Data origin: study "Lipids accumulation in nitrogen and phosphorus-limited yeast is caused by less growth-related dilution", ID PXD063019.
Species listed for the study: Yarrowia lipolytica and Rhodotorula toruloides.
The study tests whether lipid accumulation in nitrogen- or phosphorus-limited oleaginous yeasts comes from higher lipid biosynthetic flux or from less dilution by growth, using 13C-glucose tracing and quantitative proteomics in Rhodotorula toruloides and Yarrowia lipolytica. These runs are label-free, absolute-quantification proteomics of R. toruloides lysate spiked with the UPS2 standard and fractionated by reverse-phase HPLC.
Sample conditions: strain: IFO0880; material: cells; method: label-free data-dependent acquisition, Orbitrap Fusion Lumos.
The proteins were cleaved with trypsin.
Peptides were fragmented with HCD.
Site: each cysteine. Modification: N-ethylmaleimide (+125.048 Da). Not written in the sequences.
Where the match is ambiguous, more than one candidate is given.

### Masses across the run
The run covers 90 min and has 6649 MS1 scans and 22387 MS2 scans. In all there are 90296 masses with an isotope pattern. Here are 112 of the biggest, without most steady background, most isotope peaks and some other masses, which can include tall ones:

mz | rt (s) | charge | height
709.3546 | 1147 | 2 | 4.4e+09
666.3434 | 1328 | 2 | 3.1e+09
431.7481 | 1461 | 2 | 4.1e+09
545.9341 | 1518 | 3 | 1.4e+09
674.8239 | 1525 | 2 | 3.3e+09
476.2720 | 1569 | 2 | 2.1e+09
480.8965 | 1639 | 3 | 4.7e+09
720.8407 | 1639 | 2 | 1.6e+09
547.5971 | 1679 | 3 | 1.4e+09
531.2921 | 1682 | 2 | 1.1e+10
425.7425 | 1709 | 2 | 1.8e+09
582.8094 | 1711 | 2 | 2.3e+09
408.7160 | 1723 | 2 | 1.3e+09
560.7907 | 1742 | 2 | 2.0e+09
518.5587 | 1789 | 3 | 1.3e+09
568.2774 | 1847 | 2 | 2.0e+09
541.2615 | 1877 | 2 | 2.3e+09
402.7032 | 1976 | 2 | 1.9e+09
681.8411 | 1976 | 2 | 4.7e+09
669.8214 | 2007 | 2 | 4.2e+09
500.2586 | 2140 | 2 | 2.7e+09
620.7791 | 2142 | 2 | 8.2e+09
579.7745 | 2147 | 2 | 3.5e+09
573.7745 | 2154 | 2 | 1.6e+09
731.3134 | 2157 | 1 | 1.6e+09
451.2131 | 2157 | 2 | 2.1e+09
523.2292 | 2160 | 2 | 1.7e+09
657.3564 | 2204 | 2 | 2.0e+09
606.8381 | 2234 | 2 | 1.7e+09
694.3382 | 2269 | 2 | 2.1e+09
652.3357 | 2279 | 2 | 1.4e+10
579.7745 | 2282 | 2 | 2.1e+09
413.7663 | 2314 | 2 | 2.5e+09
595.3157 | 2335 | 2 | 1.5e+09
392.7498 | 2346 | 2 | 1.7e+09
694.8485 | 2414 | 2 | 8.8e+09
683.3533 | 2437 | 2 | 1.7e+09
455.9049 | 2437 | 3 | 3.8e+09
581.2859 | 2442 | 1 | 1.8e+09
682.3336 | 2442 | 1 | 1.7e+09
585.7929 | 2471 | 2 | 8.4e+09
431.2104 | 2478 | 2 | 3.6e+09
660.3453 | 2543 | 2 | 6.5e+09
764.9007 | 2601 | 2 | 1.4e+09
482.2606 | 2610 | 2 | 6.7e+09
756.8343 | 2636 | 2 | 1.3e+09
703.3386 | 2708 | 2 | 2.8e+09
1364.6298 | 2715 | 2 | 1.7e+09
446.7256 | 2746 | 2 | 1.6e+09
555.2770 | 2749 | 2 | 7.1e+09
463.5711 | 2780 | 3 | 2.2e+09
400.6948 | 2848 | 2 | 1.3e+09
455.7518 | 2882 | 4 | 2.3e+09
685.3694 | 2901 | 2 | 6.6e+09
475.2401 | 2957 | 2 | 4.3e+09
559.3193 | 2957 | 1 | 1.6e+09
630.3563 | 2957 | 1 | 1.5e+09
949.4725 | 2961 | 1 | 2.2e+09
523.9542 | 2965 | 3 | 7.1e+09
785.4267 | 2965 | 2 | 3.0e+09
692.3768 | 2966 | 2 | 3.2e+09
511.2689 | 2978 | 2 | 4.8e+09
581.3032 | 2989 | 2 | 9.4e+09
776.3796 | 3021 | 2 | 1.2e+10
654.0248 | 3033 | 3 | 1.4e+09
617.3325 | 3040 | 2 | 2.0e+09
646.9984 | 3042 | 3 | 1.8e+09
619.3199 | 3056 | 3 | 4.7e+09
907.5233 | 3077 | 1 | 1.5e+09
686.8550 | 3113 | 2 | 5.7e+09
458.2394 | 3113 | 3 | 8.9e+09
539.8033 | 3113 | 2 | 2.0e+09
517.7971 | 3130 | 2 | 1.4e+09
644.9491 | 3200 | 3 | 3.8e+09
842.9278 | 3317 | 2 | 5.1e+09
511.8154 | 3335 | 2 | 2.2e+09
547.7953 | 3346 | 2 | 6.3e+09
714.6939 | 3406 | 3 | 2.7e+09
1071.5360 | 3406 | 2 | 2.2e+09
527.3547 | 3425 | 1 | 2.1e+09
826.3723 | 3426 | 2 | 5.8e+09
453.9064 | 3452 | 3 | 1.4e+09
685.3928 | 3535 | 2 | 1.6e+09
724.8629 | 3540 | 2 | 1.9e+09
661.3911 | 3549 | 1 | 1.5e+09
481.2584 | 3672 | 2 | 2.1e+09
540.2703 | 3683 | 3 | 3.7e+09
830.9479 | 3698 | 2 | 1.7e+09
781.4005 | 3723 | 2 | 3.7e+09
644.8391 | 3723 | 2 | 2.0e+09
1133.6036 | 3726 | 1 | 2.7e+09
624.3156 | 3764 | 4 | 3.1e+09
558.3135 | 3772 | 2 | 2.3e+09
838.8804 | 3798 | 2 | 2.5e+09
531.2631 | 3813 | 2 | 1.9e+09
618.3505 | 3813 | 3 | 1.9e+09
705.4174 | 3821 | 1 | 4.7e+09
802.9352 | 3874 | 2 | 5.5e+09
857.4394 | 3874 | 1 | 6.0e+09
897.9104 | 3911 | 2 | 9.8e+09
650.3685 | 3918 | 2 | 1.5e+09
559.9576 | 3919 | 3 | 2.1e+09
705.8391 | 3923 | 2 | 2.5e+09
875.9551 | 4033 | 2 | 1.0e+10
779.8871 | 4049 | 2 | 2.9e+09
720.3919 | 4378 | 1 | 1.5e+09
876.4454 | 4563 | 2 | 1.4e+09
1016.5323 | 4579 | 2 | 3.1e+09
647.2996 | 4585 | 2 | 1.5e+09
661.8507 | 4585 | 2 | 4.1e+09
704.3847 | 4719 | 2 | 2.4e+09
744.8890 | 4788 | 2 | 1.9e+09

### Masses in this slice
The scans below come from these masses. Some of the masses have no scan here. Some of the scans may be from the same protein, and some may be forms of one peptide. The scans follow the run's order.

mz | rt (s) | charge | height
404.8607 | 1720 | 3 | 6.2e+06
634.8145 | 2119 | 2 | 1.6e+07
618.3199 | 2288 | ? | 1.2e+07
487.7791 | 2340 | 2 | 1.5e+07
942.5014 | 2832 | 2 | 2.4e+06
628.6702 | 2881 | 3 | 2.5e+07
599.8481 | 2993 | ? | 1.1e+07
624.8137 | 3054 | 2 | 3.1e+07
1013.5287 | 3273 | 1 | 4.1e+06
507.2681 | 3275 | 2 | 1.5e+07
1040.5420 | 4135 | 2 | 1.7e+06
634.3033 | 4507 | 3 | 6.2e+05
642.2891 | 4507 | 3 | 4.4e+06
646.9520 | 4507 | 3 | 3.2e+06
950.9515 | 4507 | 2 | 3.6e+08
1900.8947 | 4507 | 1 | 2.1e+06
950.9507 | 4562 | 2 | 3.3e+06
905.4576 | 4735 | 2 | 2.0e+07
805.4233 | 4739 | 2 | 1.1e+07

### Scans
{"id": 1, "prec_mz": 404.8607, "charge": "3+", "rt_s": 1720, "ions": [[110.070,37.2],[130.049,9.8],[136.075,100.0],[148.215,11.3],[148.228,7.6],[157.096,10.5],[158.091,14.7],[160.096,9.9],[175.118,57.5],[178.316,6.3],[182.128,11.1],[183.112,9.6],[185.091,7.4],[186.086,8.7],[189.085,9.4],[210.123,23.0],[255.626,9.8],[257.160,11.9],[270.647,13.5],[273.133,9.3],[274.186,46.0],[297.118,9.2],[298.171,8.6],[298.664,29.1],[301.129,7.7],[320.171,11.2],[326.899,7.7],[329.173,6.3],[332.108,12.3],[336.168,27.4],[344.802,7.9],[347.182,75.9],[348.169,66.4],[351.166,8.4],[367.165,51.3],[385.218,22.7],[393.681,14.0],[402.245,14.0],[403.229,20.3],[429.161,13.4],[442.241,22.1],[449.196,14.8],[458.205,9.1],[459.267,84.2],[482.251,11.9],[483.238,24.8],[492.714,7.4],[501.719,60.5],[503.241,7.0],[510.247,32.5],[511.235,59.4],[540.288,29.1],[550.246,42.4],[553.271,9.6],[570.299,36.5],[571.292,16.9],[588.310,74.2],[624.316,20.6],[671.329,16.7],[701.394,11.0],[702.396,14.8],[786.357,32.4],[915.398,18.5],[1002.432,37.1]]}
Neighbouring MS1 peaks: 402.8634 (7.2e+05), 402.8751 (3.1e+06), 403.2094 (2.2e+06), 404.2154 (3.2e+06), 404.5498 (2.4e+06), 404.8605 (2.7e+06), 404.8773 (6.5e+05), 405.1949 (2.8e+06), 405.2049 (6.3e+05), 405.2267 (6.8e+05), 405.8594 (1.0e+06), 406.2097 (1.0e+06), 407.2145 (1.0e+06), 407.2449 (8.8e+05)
Peak annotations:
  175.118 y1 +R
  274.186 y2 +V
  403.229 y3 +E
  540.288 y4 +H
  270.647 y4(2+)
  671.329 y5 +M
  336.168 y5(2+)
  786.357 y6 +D
  393.681 y6(2+)
  915.398 y7 +E
  458.205 y7(2+)
  1002.432 y8 +S
  501.719 y8(2+)
  550.246 y9(2+) +P
  367.165 y9(3+)
  158.091 y1-17
  257.160 y2-17
  385.218 y3-18
  449.196 y7-18(2+)
  492.714 y8-18(2+)
  332.108 internal-SED
  429.161 internal-PSED
  110.070 immonium H
Best match: LPSEDMHEVR, probability 0.99
From: CNH domain-containing protein (AAT19DRAFT_16176, A0A2T0A5Y1)

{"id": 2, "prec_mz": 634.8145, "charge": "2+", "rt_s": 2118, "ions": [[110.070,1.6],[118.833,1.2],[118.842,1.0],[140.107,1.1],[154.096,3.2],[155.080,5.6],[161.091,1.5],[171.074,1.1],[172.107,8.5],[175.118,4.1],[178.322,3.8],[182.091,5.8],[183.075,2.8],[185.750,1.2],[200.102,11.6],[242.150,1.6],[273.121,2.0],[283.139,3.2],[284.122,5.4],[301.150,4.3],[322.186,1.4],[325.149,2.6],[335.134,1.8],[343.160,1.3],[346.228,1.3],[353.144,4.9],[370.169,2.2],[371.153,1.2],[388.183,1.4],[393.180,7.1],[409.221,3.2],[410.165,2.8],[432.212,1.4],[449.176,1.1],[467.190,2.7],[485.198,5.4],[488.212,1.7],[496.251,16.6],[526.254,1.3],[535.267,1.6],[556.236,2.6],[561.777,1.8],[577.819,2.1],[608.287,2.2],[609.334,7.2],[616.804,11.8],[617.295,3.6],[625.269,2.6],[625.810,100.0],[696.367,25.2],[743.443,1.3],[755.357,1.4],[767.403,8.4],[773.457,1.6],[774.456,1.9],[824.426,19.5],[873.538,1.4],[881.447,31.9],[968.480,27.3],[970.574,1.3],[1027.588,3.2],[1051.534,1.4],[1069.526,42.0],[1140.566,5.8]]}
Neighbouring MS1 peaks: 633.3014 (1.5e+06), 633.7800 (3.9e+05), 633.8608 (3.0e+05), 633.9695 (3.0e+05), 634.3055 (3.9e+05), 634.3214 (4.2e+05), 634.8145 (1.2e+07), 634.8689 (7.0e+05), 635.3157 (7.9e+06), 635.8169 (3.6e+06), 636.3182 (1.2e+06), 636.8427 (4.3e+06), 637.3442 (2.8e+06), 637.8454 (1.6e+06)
Peak annotations:
  175.118 y1 +R
  322.186 y2 +F
  409.221 y3 +S
  496.251 y4 +S
  609.334 y5 +I
  696.367 y6 +S
  767.403 y7 +A
  824.426 y8 +G
  881.447 y9 +G
  968.480 y10 +S
  1069.526 y11 +T
  535.267 y11(2+)
  1140.566 y12 +A
  200.102 b2 +QA
  301.150 b3 +T
  388.183 b4 +S
  561.777 y12-18(2+)
  182.091 b2-18
  183.075 b2-17
  283.139 b3-18
  284.122 b3-17
  370.169 b4-18
  371.153 b4-17
  485.198 b6-17
  556.236 b7-17
  172.107 a2
  625.810 prec-18(2+)
  273.121 internal-SGGA
Best match: QATSGGASISSFR, probability 0.99
From: Cdk-related kinase 1 (FGENESH: predicted gene_9.440, A0A0K3CJW7)

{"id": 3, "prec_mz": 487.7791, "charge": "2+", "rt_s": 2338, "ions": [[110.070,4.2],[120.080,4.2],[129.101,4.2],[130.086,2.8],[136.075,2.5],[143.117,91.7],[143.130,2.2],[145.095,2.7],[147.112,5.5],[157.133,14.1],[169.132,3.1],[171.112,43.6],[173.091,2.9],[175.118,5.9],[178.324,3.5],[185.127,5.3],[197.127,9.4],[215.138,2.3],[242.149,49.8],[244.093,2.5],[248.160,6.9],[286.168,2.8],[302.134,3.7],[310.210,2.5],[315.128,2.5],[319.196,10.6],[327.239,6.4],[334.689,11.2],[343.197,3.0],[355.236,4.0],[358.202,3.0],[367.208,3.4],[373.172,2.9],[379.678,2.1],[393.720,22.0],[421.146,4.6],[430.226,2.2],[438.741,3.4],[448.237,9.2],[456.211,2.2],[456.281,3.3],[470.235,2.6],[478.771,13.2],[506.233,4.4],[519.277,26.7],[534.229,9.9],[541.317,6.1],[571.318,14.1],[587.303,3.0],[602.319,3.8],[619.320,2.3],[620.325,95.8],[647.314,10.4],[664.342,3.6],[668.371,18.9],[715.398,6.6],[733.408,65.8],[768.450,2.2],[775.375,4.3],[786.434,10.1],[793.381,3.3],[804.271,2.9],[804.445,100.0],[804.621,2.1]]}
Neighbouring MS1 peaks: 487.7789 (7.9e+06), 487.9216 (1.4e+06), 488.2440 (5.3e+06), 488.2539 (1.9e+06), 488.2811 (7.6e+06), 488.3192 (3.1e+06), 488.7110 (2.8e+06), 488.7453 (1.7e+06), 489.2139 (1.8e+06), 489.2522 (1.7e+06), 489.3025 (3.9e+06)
Peak annotations:
  147.112 y1 +K
  248.160 y2 +T
  319.196 y3 +A
  448.237 y4 +E
  519.277 y5 +A
  620.325 y6 +T
  733.408 y7 +L
  367.208 y7(2+)
  804.445 y8 +A
  171.112 b2 +GL
  242.149 b3 +A
  355.236 b4 +L
  456.281 b5 +T
  129.101 y1-18
  130.086 y1-17
  430.226 y4-18
  602.319 y6-18
  715.398 y7-18
  358.202 y7-18(2+)
  786.434 y8-18
  393.720 y8-18(2+)
  143.117 a2
  327.239 a4
  478.771 prec-18(2+)
  145.095 internal-TA-28
  157.133 internal-LA-28
  173.091 internal-TA
  185.127 internal-LA
  197.127 internal-LT-18
  215.138 internal-LT
  302.134 internal-TAE
  373.172 internal-TAEA
Best match: GLALTAEATK, probability 0.99
From: BY PROTMAP: gi|472585702|gb|EMS23253.1| mitogen-activated protein kinase kinase 1 [Rhodosporidium toruloides NP11] gi|647400611|emb|CDR46244.1| RHTO0S12e01992g1_1 [Rhodosporidium toruloides] (FGENESH: predicted gene_14.184, A0A0K3CP79)

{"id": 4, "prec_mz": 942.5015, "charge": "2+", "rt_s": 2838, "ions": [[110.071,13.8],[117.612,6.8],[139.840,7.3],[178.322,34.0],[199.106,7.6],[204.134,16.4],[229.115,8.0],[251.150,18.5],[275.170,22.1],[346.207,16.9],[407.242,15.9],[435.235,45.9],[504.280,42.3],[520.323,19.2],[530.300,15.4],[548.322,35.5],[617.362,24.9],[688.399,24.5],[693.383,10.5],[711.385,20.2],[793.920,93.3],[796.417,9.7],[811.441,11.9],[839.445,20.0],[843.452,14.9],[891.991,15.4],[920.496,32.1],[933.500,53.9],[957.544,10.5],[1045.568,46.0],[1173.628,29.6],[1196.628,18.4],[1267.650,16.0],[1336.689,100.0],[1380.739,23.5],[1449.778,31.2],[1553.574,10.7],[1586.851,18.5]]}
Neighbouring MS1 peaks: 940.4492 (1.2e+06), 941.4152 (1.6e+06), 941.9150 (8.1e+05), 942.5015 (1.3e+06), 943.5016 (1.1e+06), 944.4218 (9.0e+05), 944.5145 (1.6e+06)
Peak annotations:
  204.134 y2 +GK
  275.170 y3 +A
  346.207 y4 +A
  504.280 y6 +GT
  617.362 y7 +L
  688.399 y8 +A
  1045.568 y12
  1173.628 y13 +Q
  1336.689 y14 +Y
  1449.778 y15 +L
  1586.851 y16 +H
  793.920 y16(2+)
  843.452 y17(2+) +V
  891.991 y18(2+) +P
  199.106 b2 +TP
  435.235 b4 +VH
  548.322 b5 +L
  711.385 b6 +Y
  839.445 b7 +Q
  1196.628 b11
  1267.650 b12 +A
  1380.739 b13 +L
  530.300 b5-18
  693.383 b6-18
  796.417 b16-18(2+)
  407.242 a4
  520.323 a5
  933.500 prec-18(2+)
  251.150 internal-HL
  110.071 immonium H
Best match: TPVHLYQGSNVALGTAAGK, probability 0.99
From: 60S ribosomal protein L30 (AAT19DRAFT_8647, A0A2T0AHU8)

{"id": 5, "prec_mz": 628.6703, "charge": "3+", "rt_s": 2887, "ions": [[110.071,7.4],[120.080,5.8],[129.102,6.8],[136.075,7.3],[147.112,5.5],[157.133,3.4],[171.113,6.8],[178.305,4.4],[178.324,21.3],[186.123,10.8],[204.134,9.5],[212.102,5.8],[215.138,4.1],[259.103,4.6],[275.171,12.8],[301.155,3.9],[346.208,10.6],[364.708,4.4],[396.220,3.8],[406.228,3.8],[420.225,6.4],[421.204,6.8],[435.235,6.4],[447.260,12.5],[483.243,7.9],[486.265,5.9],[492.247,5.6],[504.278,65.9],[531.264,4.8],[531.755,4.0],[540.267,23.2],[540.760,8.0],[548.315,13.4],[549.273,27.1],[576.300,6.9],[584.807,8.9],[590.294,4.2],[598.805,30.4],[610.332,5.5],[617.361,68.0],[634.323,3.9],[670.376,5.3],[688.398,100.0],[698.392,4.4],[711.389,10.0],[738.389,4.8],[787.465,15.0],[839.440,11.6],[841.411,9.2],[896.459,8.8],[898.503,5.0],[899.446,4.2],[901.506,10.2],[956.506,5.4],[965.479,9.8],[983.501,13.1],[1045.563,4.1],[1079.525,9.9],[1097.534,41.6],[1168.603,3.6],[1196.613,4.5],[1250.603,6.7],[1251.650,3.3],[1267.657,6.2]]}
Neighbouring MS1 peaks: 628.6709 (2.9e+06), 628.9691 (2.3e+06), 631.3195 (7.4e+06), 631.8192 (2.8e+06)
The same neutral mass as scan 4, in a different charge state. The peaks in common include scan 4's b11, y2, y3, y4, y6, y7, y8 and y12.
Peak annotations:
  147.112 y1 +K
  204.134 y2 +G
  275.171 y3 +A
  346.208 y4 +A
  447.260 y5 +T
  504.278 y6 +G
  617.361 y7 +L
  688.398 y8 +A
  787.465 y9 +V
  901.506 y10 +N
  1045.563 y12 +GS
  435.235 b4
  548.315 b5 +L
  711.389 b6 +Y
  839.440 b7 +Q
  420.225 b7(2+)
  896.459 b8 +G
  983.501 b9 +S
  492.247 b9(2+)
  1097.534 b10 +N
  549.273 b10(2+)
  1196.613 b11 +V
  598.805 b11(2+)
  634.323 b12(2+) +A
  129.102 y1-18
  186.123 y2-18
  486.265 y6-18
  965.479 b9-18
  483.243 b9-18(2+)
  1079.525 b10-18
  540.267 b10-18(2+)
  540.760 b10-17(2+)
  590.294 b11-17(2+)
  1250.603 b12-17
  171.113 a2
  1168.603 a11
  259.103 internal-GSN
  610.332 internal-PVHLY
  738.389 internal-PVHLYQ
  110.071 immonium H
  136.075 immonium Y
Best match: TPVHLYQGSNVALGTAAGK, probability 0.99
From: 60S ribosomal protein L30 (AAT19DRAFT_8647, A0A2T0AHU8)

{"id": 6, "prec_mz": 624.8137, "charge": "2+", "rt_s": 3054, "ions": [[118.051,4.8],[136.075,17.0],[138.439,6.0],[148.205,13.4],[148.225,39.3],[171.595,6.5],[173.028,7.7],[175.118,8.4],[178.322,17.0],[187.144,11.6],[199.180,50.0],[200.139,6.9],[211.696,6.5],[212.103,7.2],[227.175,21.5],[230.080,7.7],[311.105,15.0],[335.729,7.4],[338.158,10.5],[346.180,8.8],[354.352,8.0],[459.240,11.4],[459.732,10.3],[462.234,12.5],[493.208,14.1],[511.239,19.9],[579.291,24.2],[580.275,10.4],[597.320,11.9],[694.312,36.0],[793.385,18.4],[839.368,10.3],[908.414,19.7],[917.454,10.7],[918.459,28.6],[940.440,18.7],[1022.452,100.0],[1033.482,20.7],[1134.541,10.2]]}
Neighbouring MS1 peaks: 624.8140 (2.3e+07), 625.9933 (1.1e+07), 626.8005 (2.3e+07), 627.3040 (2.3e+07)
Peak annotations:
  175.118 y1 +R
  579.291 y4 +EFQ
  694.312 y5 +D
  793.385 y6 +V
  908.414 y7 +D
  1022.452 y8 +N
  227.175 b2 +LL
  199.180 a2
Best match: LLNDVDEFQR, probability 0.99
From: Uncharacterized protein (FGENESH: predicted gene_17.148, A0A0K3CP77)

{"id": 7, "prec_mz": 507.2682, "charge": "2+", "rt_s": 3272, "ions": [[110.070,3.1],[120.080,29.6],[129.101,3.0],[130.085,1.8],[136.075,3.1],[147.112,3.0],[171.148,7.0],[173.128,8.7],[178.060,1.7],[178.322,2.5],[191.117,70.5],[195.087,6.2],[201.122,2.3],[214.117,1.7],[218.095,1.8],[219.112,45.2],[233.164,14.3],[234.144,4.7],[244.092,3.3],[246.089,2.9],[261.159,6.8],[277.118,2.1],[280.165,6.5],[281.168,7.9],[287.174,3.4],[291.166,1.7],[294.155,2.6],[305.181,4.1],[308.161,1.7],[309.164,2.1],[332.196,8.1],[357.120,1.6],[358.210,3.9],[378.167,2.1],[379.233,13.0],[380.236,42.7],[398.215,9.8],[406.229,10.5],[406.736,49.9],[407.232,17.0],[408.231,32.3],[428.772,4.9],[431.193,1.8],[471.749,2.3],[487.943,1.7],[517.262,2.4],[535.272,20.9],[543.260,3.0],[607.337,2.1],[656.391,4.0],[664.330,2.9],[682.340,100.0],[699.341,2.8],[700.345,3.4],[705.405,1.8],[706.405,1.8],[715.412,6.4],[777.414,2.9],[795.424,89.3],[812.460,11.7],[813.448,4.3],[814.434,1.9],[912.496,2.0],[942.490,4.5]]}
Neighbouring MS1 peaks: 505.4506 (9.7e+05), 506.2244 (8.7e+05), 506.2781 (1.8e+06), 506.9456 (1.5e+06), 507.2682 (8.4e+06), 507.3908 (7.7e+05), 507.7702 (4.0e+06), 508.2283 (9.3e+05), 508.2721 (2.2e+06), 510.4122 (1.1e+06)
Peak annotations:
  147.112 y1 +K
  234.144 y2 +S
  305.181 y3 +A
  406.229 y4 +T
  535.272 y5 +E
  682.340 y6 +F
  795.424 y7 +I
  398.215 y7(2+)
  942.490 y8 +F
  471.749 y8(2+)
  219.112 b2 +AF
  332.196 b3 +I
  129.101 y1-18
  130.085 y1-17
  287.174 y3-18
  517.262 y5-18
  664.330 y6-18
  777.414 y7-18
  191.117 a2
  233.164 internal-FI-28
  261.159 internal-FI
  277.118 internal-FE
  378.167 internal-FET
  120.080 immonium F
Best match: AFIFETASK, probability 0.99
From: BY PROTMAP: gi|342319092|gb|EGU11043.1| Ras-related GTP-binding protein C [Rhodotorula glutinis ATCC 204091] (FGENESH: predicted gene_3.152, A0A0K3CBD5)
Likely also present: GHVNVVVIGHVDSGK [z=3] - b2 195.087, y3 291.166, b3 294.155, y7 699.341, b7 705.405

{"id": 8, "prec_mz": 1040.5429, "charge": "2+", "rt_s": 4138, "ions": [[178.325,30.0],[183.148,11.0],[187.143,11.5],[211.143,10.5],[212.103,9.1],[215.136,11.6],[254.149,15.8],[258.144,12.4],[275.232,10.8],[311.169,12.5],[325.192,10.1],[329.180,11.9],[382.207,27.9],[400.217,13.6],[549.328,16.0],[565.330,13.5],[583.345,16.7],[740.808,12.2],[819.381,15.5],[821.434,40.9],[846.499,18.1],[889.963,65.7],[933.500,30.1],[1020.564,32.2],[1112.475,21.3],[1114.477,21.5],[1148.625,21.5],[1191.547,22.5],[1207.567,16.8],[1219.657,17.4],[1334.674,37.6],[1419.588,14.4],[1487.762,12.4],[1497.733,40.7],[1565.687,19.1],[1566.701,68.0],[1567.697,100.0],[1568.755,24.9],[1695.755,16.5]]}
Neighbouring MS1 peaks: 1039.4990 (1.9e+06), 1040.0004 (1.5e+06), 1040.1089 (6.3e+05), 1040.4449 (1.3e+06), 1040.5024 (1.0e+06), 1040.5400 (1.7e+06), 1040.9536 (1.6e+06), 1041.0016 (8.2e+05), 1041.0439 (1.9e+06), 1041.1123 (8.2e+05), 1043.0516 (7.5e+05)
Peak annotations:
  549.328 y5
  846.499 y8 +PSL
  1020.564 y10 +SS
  1148.625 y11 +Q
  1219.657 y12 +A
  1334.674 y13 +D
  1497.733 y14 +Y
  1568.755 y15 +A
  889.963 y17(2+) +PL
  215.136 b2 +TL
  583.345 b6
  565.330 b6-18
  187.143 a2
Best match: TLSPLAYDAQSSPSLSTITK, probability 0.99
From: BY PROTMAP: gi|342319490|gb|EGU11438.1| Serine/arginine repetitive matrix protein 1 [Rhodotorula glutinis ATCC 204091] (FGENESH: predicted gene_13.133, A0A0K3CP24)

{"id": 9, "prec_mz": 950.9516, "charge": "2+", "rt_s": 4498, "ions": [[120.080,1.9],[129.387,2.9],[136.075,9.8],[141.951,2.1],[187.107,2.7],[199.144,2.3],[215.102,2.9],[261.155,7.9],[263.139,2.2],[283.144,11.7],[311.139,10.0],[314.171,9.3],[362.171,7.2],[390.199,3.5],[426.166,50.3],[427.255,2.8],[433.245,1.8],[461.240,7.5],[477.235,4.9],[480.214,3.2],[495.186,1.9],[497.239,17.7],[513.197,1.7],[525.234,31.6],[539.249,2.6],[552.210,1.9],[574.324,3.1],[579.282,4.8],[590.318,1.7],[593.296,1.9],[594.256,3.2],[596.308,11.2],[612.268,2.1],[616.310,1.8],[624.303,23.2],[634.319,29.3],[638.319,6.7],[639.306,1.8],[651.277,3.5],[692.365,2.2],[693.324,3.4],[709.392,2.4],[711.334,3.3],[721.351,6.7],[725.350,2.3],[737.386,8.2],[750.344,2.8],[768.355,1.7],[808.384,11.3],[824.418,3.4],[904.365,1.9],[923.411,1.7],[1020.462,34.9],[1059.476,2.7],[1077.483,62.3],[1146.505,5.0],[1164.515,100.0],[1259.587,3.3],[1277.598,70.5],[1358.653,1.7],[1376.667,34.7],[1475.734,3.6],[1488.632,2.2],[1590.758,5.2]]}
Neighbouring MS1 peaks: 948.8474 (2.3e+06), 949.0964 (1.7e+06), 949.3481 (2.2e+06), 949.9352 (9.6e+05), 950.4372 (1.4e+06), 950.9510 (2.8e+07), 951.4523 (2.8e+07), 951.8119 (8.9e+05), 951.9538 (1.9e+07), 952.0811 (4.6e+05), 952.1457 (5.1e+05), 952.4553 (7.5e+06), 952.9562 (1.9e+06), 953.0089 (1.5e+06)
Peak annotations:
  261.155 y3 +GGK
  390.199 y4 +E
  634.319 y6 +PF
  721.351 y7 +S
  808.384 y8 +S
  923.411 y9 +D
  1020.462 y10 +P
  1077.483 y11 +G
  539.249 y11(2+)
  1164.515 y12 +S
  1277.598 y13 +I
  639.306 y13(2+)
  1376.667 y14 +V
  1475.734 y15 +V
  1590.758 y16 +D
  311.139 b2 +YF
  426.166 b3 +D
  525.234 b4 +V
  624.303 b5 +V
  737.386 b6 +I
  824.418 b7 +S
  187.107 y2-17
  616.310 y6-18
  1059.476 y11-18
  1146.505 y12-18
  1259.587 y13-18
  1358.653 y14-18
  283.144 a2
  497.239 a4
  596.308 a5
  709.392 a6
  199.144 internal-VV
  215.102 internal-DV
  314.171 internal-DVV
  362.171 internal-FDV
  427.255 internal-DVVI
  461.240 internal-FDVV
  120.080 immonium F
  136.075 immonium Y
Best match: YFDVVISGPDSSPFEGGK, probability 0.99
From: E2 ubiquitin-conjugating enzyme (Rt10032_c12g4745, A0A511KK17)

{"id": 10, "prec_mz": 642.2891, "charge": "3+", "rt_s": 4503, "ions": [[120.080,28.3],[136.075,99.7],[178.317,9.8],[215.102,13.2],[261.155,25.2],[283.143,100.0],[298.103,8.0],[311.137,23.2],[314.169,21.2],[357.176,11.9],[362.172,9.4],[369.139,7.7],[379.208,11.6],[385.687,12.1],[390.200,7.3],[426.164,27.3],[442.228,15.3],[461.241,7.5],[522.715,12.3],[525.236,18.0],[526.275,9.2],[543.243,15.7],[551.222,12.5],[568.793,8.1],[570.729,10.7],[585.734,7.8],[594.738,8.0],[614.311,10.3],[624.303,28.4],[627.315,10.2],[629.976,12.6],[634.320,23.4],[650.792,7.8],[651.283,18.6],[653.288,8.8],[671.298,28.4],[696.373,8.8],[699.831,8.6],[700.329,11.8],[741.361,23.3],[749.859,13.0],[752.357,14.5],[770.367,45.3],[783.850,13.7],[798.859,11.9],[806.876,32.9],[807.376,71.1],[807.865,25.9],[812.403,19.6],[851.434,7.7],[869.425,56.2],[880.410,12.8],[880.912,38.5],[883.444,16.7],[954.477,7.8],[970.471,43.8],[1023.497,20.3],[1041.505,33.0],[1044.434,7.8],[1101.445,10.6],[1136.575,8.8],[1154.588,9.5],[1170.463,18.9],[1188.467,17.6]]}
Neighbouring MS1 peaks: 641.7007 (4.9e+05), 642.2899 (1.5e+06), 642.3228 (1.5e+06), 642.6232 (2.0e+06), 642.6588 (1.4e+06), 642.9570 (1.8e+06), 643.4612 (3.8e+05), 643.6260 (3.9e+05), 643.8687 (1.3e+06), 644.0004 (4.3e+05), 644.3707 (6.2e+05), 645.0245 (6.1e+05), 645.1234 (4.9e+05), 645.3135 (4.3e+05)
Relative to scan 9, the neutral mass is about 23.96 Da heavier. The peaks in common include scan 9's b2, b3, b4, b5, y3, y4 and y6. Moved by the same mass, divided by the ion's charge: scan 9's y10 to 1044.434, y11 to 1101.445, y11(2+) to 551.222, y12 to 1188.467, y13(2+) to 651.283.
Peak annotations:
  261.155 y3 +GGK
  390.200 y4 +E
  634.320 y6 +PF
  1044.434 y10
  522.715 y10(2+)
  1101.445 y11 +G
  551.222 y11(2+)
  1188.467 y12 +S
  594.738 y12(2+)
  651.283 y13(2+) +I
  807.865 y16(2+) +DVV
  311.137 b2 +YF
  426.164 b3 +D
  525.236 b4 +V
  624.303 b5 +V
  1170.463 y12-18
  585.734 y12-18(2+)
  798.859 y16-18(2+)
  283.143 a2
  215.102 internal-DV
  314.169 internal-DVV
  362.172 internal-FDV
  461.241 internal-FDVV
  120.080 immonium F
  136.075 immonium Y
Best match: YFDVVISGPDSSPFEGGK with an aluminium ion in place of three protons (+23.958 Da); the site is not settled, probability 0.90
From: E2 ubiquitin-conjugating enzyme (Rt10032_c12g4745, A0A511KK17)

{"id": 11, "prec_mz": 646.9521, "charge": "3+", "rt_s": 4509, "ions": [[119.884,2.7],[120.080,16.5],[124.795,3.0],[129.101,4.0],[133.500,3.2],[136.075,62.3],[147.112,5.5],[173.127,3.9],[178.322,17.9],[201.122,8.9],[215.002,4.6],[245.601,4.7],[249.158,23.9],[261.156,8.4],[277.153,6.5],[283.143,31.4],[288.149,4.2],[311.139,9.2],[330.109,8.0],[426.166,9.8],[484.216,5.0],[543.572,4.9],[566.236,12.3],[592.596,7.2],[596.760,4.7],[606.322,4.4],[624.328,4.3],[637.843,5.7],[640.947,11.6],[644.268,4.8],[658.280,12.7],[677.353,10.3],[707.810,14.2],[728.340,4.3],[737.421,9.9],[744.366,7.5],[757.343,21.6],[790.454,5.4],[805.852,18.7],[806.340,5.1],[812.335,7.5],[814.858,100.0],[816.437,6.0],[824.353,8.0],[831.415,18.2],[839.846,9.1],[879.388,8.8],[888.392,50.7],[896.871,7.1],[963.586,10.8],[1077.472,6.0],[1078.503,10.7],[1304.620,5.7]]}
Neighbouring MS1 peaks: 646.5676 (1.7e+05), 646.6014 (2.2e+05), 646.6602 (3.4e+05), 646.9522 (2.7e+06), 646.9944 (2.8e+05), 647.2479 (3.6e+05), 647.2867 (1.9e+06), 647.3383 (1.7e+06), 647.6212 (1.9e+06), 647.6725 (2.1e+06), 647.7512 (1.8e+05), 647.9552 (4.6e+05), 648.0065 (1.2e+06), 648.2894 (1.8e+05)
Peak annotations:
  147.112 y1 +K
  261.156 y3 +GG
  658.280 y13(2+)
  707.810 y14(2+) +V
  757.343 y15(2+) +V
  814.858 y16(2+) +D
  543.572 y16(3+)
  888.392 y17(2+) +F
  592.596 y17(3+)
  311.139 b2 +YF
  426.166 b3 +D
  129.101 y1-18
  805.852 y16-18(2+)
  806.340 y16-17(2+)
  879.388 y17-18(2+)
  283.143 a2
  640.947 prec-18(3+)
  173.127 internal-IS-28
  201.122 internal-IS
  120.080 immonium F
  136.075 immonium Y
Best match: YFDVVISGPDSSPFEGGK and a calcium ion in place of two protons (+37.947 Da), position not fixed by the fragments, probability 0.40 or something unlisted, probability 0.60
From: E2 ubiquitin-conjugating enzyme (Rt10032_c12g4745, A0A511KK17), if the peptide is right

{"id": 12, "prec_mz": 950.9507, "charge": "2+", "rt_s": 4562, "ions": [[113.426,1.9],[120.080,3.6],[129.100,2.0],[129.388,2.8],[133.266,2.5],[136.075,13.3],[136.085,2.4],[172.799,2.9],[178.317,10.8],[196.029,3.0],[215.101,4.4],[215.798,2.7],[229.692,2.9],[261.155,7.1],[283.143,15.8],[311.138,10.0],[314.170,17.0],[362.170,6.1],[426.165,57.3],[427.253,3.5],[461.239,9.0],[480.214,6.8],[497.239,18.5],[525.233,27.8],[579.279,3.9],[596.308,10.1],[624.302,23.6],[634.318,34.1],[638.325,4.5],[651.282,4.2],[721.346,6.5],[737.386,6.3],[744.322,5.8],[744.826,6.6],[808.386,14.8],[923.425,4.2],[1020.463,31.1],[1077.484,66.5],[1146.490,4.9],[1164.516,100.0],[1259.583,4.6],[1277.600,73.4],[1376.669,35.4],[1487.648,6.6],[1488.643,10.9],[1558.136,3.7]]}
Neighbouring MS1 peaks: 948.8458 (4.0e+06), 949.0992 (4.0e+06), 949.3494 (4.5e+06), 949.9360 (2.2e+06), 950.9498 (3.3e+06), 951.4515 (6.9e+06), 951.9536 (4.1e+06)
The same precursor as scan 9. The peaks in common include scan 9's y6, y7, y8, y10, y11, y12, y13 and y14.
Peak annotations:
  261.155 y3 +GGK
  634.318 y6 +PFE
  721.346 y7 +S
  808.386 y8 +S
  1020.463 y10 +PD
  1077.484 y11 +G
  1164.516 y12 +S
  1277.600 y13 +I
  1376.669 y14 +V
  311.138 b2 +YF
  426.165 b3 +D
  525.233 b4 +V
  624.302 b5 +V
  737.386 b6 +I
  1259.583 y13-18
  283.143 a2
  497.239 a4
  596.308 a5
  215.101 internal-DV
  314.170 internal-DVV
  362.170 internal-FDV
  427.253 internal-DVVI
  461.239 internal-FDVV
  120.080 immonium F
  136.075 immonium Y
Best match: YFDVVISGPDSSPFEGGK, probability 0.99
From: E2 ubiquitin-conjugating enzyme (Rt10032_c12g4745, A0A511KK17)

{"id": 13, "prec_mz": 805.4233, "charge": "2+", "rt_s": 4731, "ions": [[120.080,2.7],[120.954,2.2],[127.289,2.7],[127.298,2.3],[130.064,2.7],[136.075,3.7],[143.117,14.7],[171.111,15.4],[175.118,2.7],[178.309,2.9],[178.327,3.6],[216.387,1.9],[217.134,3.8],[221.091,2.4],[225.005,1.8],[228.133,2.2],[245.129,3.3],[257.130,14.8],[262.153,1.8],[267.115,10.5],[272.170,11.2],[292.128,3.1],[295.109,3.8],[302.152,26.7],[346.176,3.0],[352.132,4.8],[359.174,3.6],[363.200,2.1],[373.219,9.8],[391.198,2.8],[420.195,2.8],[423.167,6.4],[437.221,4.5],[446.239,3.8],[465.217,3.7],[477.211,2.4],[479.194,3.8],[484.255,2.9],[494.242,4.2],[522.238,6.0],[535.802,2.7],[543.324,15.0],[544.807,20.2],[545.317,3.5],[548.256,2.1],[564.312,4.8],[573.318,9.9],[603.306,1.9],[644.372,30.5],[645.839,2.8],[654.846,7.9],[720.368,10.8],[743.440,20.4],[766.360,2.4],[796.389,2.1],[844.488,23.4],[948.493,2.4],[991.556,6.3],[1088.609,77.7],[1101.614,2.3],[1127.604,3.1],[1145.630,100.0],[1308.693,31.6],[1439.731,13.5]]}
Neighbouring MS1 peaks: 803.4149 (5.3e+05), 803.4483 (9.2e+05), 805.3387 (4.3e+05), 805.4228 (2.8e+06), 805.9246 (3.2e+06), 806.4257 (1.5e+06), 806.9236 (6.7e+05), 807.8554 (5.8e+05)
Peak annotations:
  175.118 y1 +R
  272.170 y2 +P
  373.219 y3 +T
  543.324 y5 +GL
  644.372 y6 +T
  743.440 y7 +V
  844.488 y8 +T
  991.556 y9 +F
  1088.609 y10 +P
  544.807 y10(2+)
  1145.630 y11 +G
  573.318 y11(2+)
  1308.693 y12 +Y
  654.846 y12(2+)
  1439.731 y13 +M
  720.368 y13(2+)
  171.111 b2 +AV
  302.152 b3 +M
  465.217 b4 +Y
  522.238 b5 +G
  766.360 b7 +PF
  535.802 y10-18(2+)
  564.312 y11-18(2+)
  645.839 y12-18(2+)
  143.117 a2
  437.221 a4
  494.242 a5
  217.134 internal-PF-28
  221.091 internal-YG
  245.129 internal-PF
  267.115 internal-MY-28
  295.109 internal-MY
  346.176 internal-PFT
  352.132 internal-MYG
  120.080 immonium F
  136.075 immonium Y
Best match: AVMYGPFTVTGLTPR, probability 0.99
From: Uncharacterized protein (AAT19DRAFT_11599, A0A2S9ZW11)

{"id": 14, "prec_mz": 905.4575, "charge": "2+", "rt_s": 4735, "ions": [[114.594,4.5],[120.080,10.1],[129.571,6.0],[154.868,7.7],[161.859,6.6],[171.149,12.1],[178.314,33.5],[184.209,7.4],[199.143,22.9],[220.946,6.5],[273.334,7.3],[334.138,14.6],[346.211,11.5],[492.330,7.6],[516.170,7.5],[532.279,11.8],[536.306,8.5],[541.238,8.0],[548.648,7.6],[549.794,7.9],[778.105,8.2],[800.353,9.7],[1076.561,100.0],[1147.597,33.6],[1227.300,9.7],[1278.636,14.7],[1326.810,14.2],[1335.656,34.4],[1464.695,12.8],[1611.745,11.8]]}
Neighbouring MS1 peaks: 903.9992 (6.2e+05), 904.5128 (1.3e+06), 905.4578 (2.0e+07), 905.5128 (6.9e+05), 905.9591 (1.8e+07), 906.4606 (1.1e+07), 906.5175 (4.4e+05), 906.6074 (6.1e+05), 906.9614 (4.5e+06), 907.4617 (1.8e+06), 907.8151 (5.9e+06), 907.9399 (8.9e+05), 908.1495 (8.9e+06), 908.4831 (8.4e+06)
Peak annotations:
  536.306 y4
  1076.561 y9
  1147.597 y10 +A
  1278.636 y11 +M
  1335.656 y12 +G
  1464.695 y13 +E
  199.143 b2 +VV
  346.211 b3 +F
  532.279 b5 +EG
  171.149 a2
  334.138 internal-FEG
  120.080 immonium F
Best match: VVFEGMAPNDTLFIEK, probability 0.90
From: BY PROTMAP: gi|342319092|gb|EGU11043.1| Ras-related GTP-binding protein C [Rhodotorula glutinis ATCC 204091] (FGENESH: predicted gene_3.152, A0A0K3CBD5)

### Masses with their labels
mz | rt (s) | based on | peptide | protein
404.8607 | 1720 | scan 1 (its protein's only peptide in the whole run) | LPSEDMHEVR | CNH domain-containing protein (A0A2T0A5Y1) (rests on one peptide)
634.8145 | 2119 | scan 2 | QATSGGASISSFR | Cdk-related kinase 1 (A0A0K3CJW7)
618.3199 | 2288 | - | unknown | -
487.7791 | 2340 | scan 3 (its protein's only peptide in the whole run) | GLALTAEATK | BY PROTMAP: gi|472585702|gb|EMS23253.1| mitogen-activated protein kinase kinase 1 [Rhodosporidium toruloides NP11] gi|647400611|emb|CDR46244.1| RHTO0S12e01992g1_1 [Rhodosporidium toruloides] (A0A0K3CP79) (rests on one peptide)
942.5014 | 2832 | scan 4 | TPVHLYQGSNVALGTAAGK | 60S ribosomal protein L30 (A0A2T0AHU8)
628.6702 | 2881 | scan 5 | TPVHLYQGSNVALGTAAGK | 60S ribosomal protein L30 (A0A2T0AHU8)
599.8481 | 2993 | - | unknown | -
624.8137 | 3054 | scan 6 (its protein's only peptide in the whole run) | LLNDVDEFQR | Uncharacterized protein (A0A0K3CP77) (rests on one peptide)
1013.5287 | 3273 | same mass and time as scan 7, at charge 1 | AFIFETASK | BY PROTMAP: gi|342319092|gb|EGU11043.1| Ras-related GTP-binding protein C [Rhodotorula glutinis ATCC 204091] (A0A0K3CBD5)
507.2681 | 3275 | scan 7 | AFIFETASK | BY PROTMAP: gi|342319092|gb|EGU11043.1| Ras-related GTP-binding protein C [Rhodotorula glutinis ATCC 204091] (A0A0K3CBD5)
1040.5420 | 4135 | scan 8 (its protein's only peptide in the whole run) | TLSPLAYDAQSSPSLSTITK | BY PROTMAP: gi|342319490|gb|EGU11438.1| Serine/arginine repetitive matrix protein 1 [Rhodotorula glutinis ATCC 204091] (A0A0K3CP24) (rests on one peptide)
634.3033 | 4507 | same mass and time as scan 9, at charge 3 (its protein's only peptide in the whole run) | YFDVVISGPDSSPFEGGK | E2 ubiquitin-conjugating enzyme (A0A511KK17) (rests on one peptide)
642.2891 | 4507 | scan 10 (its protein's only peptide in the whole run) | YFDVVISGPDSSPFEGGK with an aluminium ion in place of three protons (+23.958 Da) (unlocalised) | E2 ubiquitin-conjugating enzyme (A0A511KK17) (rests on one peptide)
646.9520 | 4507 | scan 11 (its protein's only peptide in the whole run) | YFDVVISGPDSSPFEGGK + a calcium ion in place of two protons (+37.947 Da) (site open) (only a guess) | E2 ubiquitin-conjugating enzyme (A0A511KK17), if the peptide is right (rests on one peptide)
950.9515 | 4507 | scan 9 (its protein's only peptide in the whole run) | YFDVVISGPDSSPFEGGK | E2 ubiquitin-conjugating enzyme (A0A511KK17) (rests on one peptide)
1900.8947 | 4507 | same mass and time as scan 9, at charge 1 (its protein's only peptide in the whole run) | YFDVVISGPDSSPFEGGK | E2 ubiquitin-conjugating enzyme (A0A511KK17) (rests on one peptide)
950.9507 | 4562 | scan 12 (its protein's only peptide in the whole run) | YFDVVISGPDSSPFEGGK | E2 ubiquitin-conjugating enzyme (A0A511KK17) (rests on one peptide)
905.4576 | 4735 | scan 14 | VVFEGMAPNDTLFIEK | BY PROTMAP: gi|342319092|gb|EGU11043.1| Ras-related GTP-binding protein C [Rhodotorula glutinis ATCC 204091] (A0A0K3CBD5)
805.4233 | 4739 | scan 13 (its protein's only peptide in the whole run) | AVMYGPFTVTGLTPR | Uncharacterized protein (A0A2S9ZW11) (rests on one peptide)

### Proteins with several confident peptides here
- Scans 7 and 14: 2 peptides of BY PROTMAP: gi|342319092|gb|EGU11043.1| Ras-related GTP-binding protein C [Rhodotorula glutinis ATCC 204091] (FGENESH: predicted gene_3.152, A0A0K3CBD5). These scans cover residues 662-677 and 843-851 of its 1034 residues.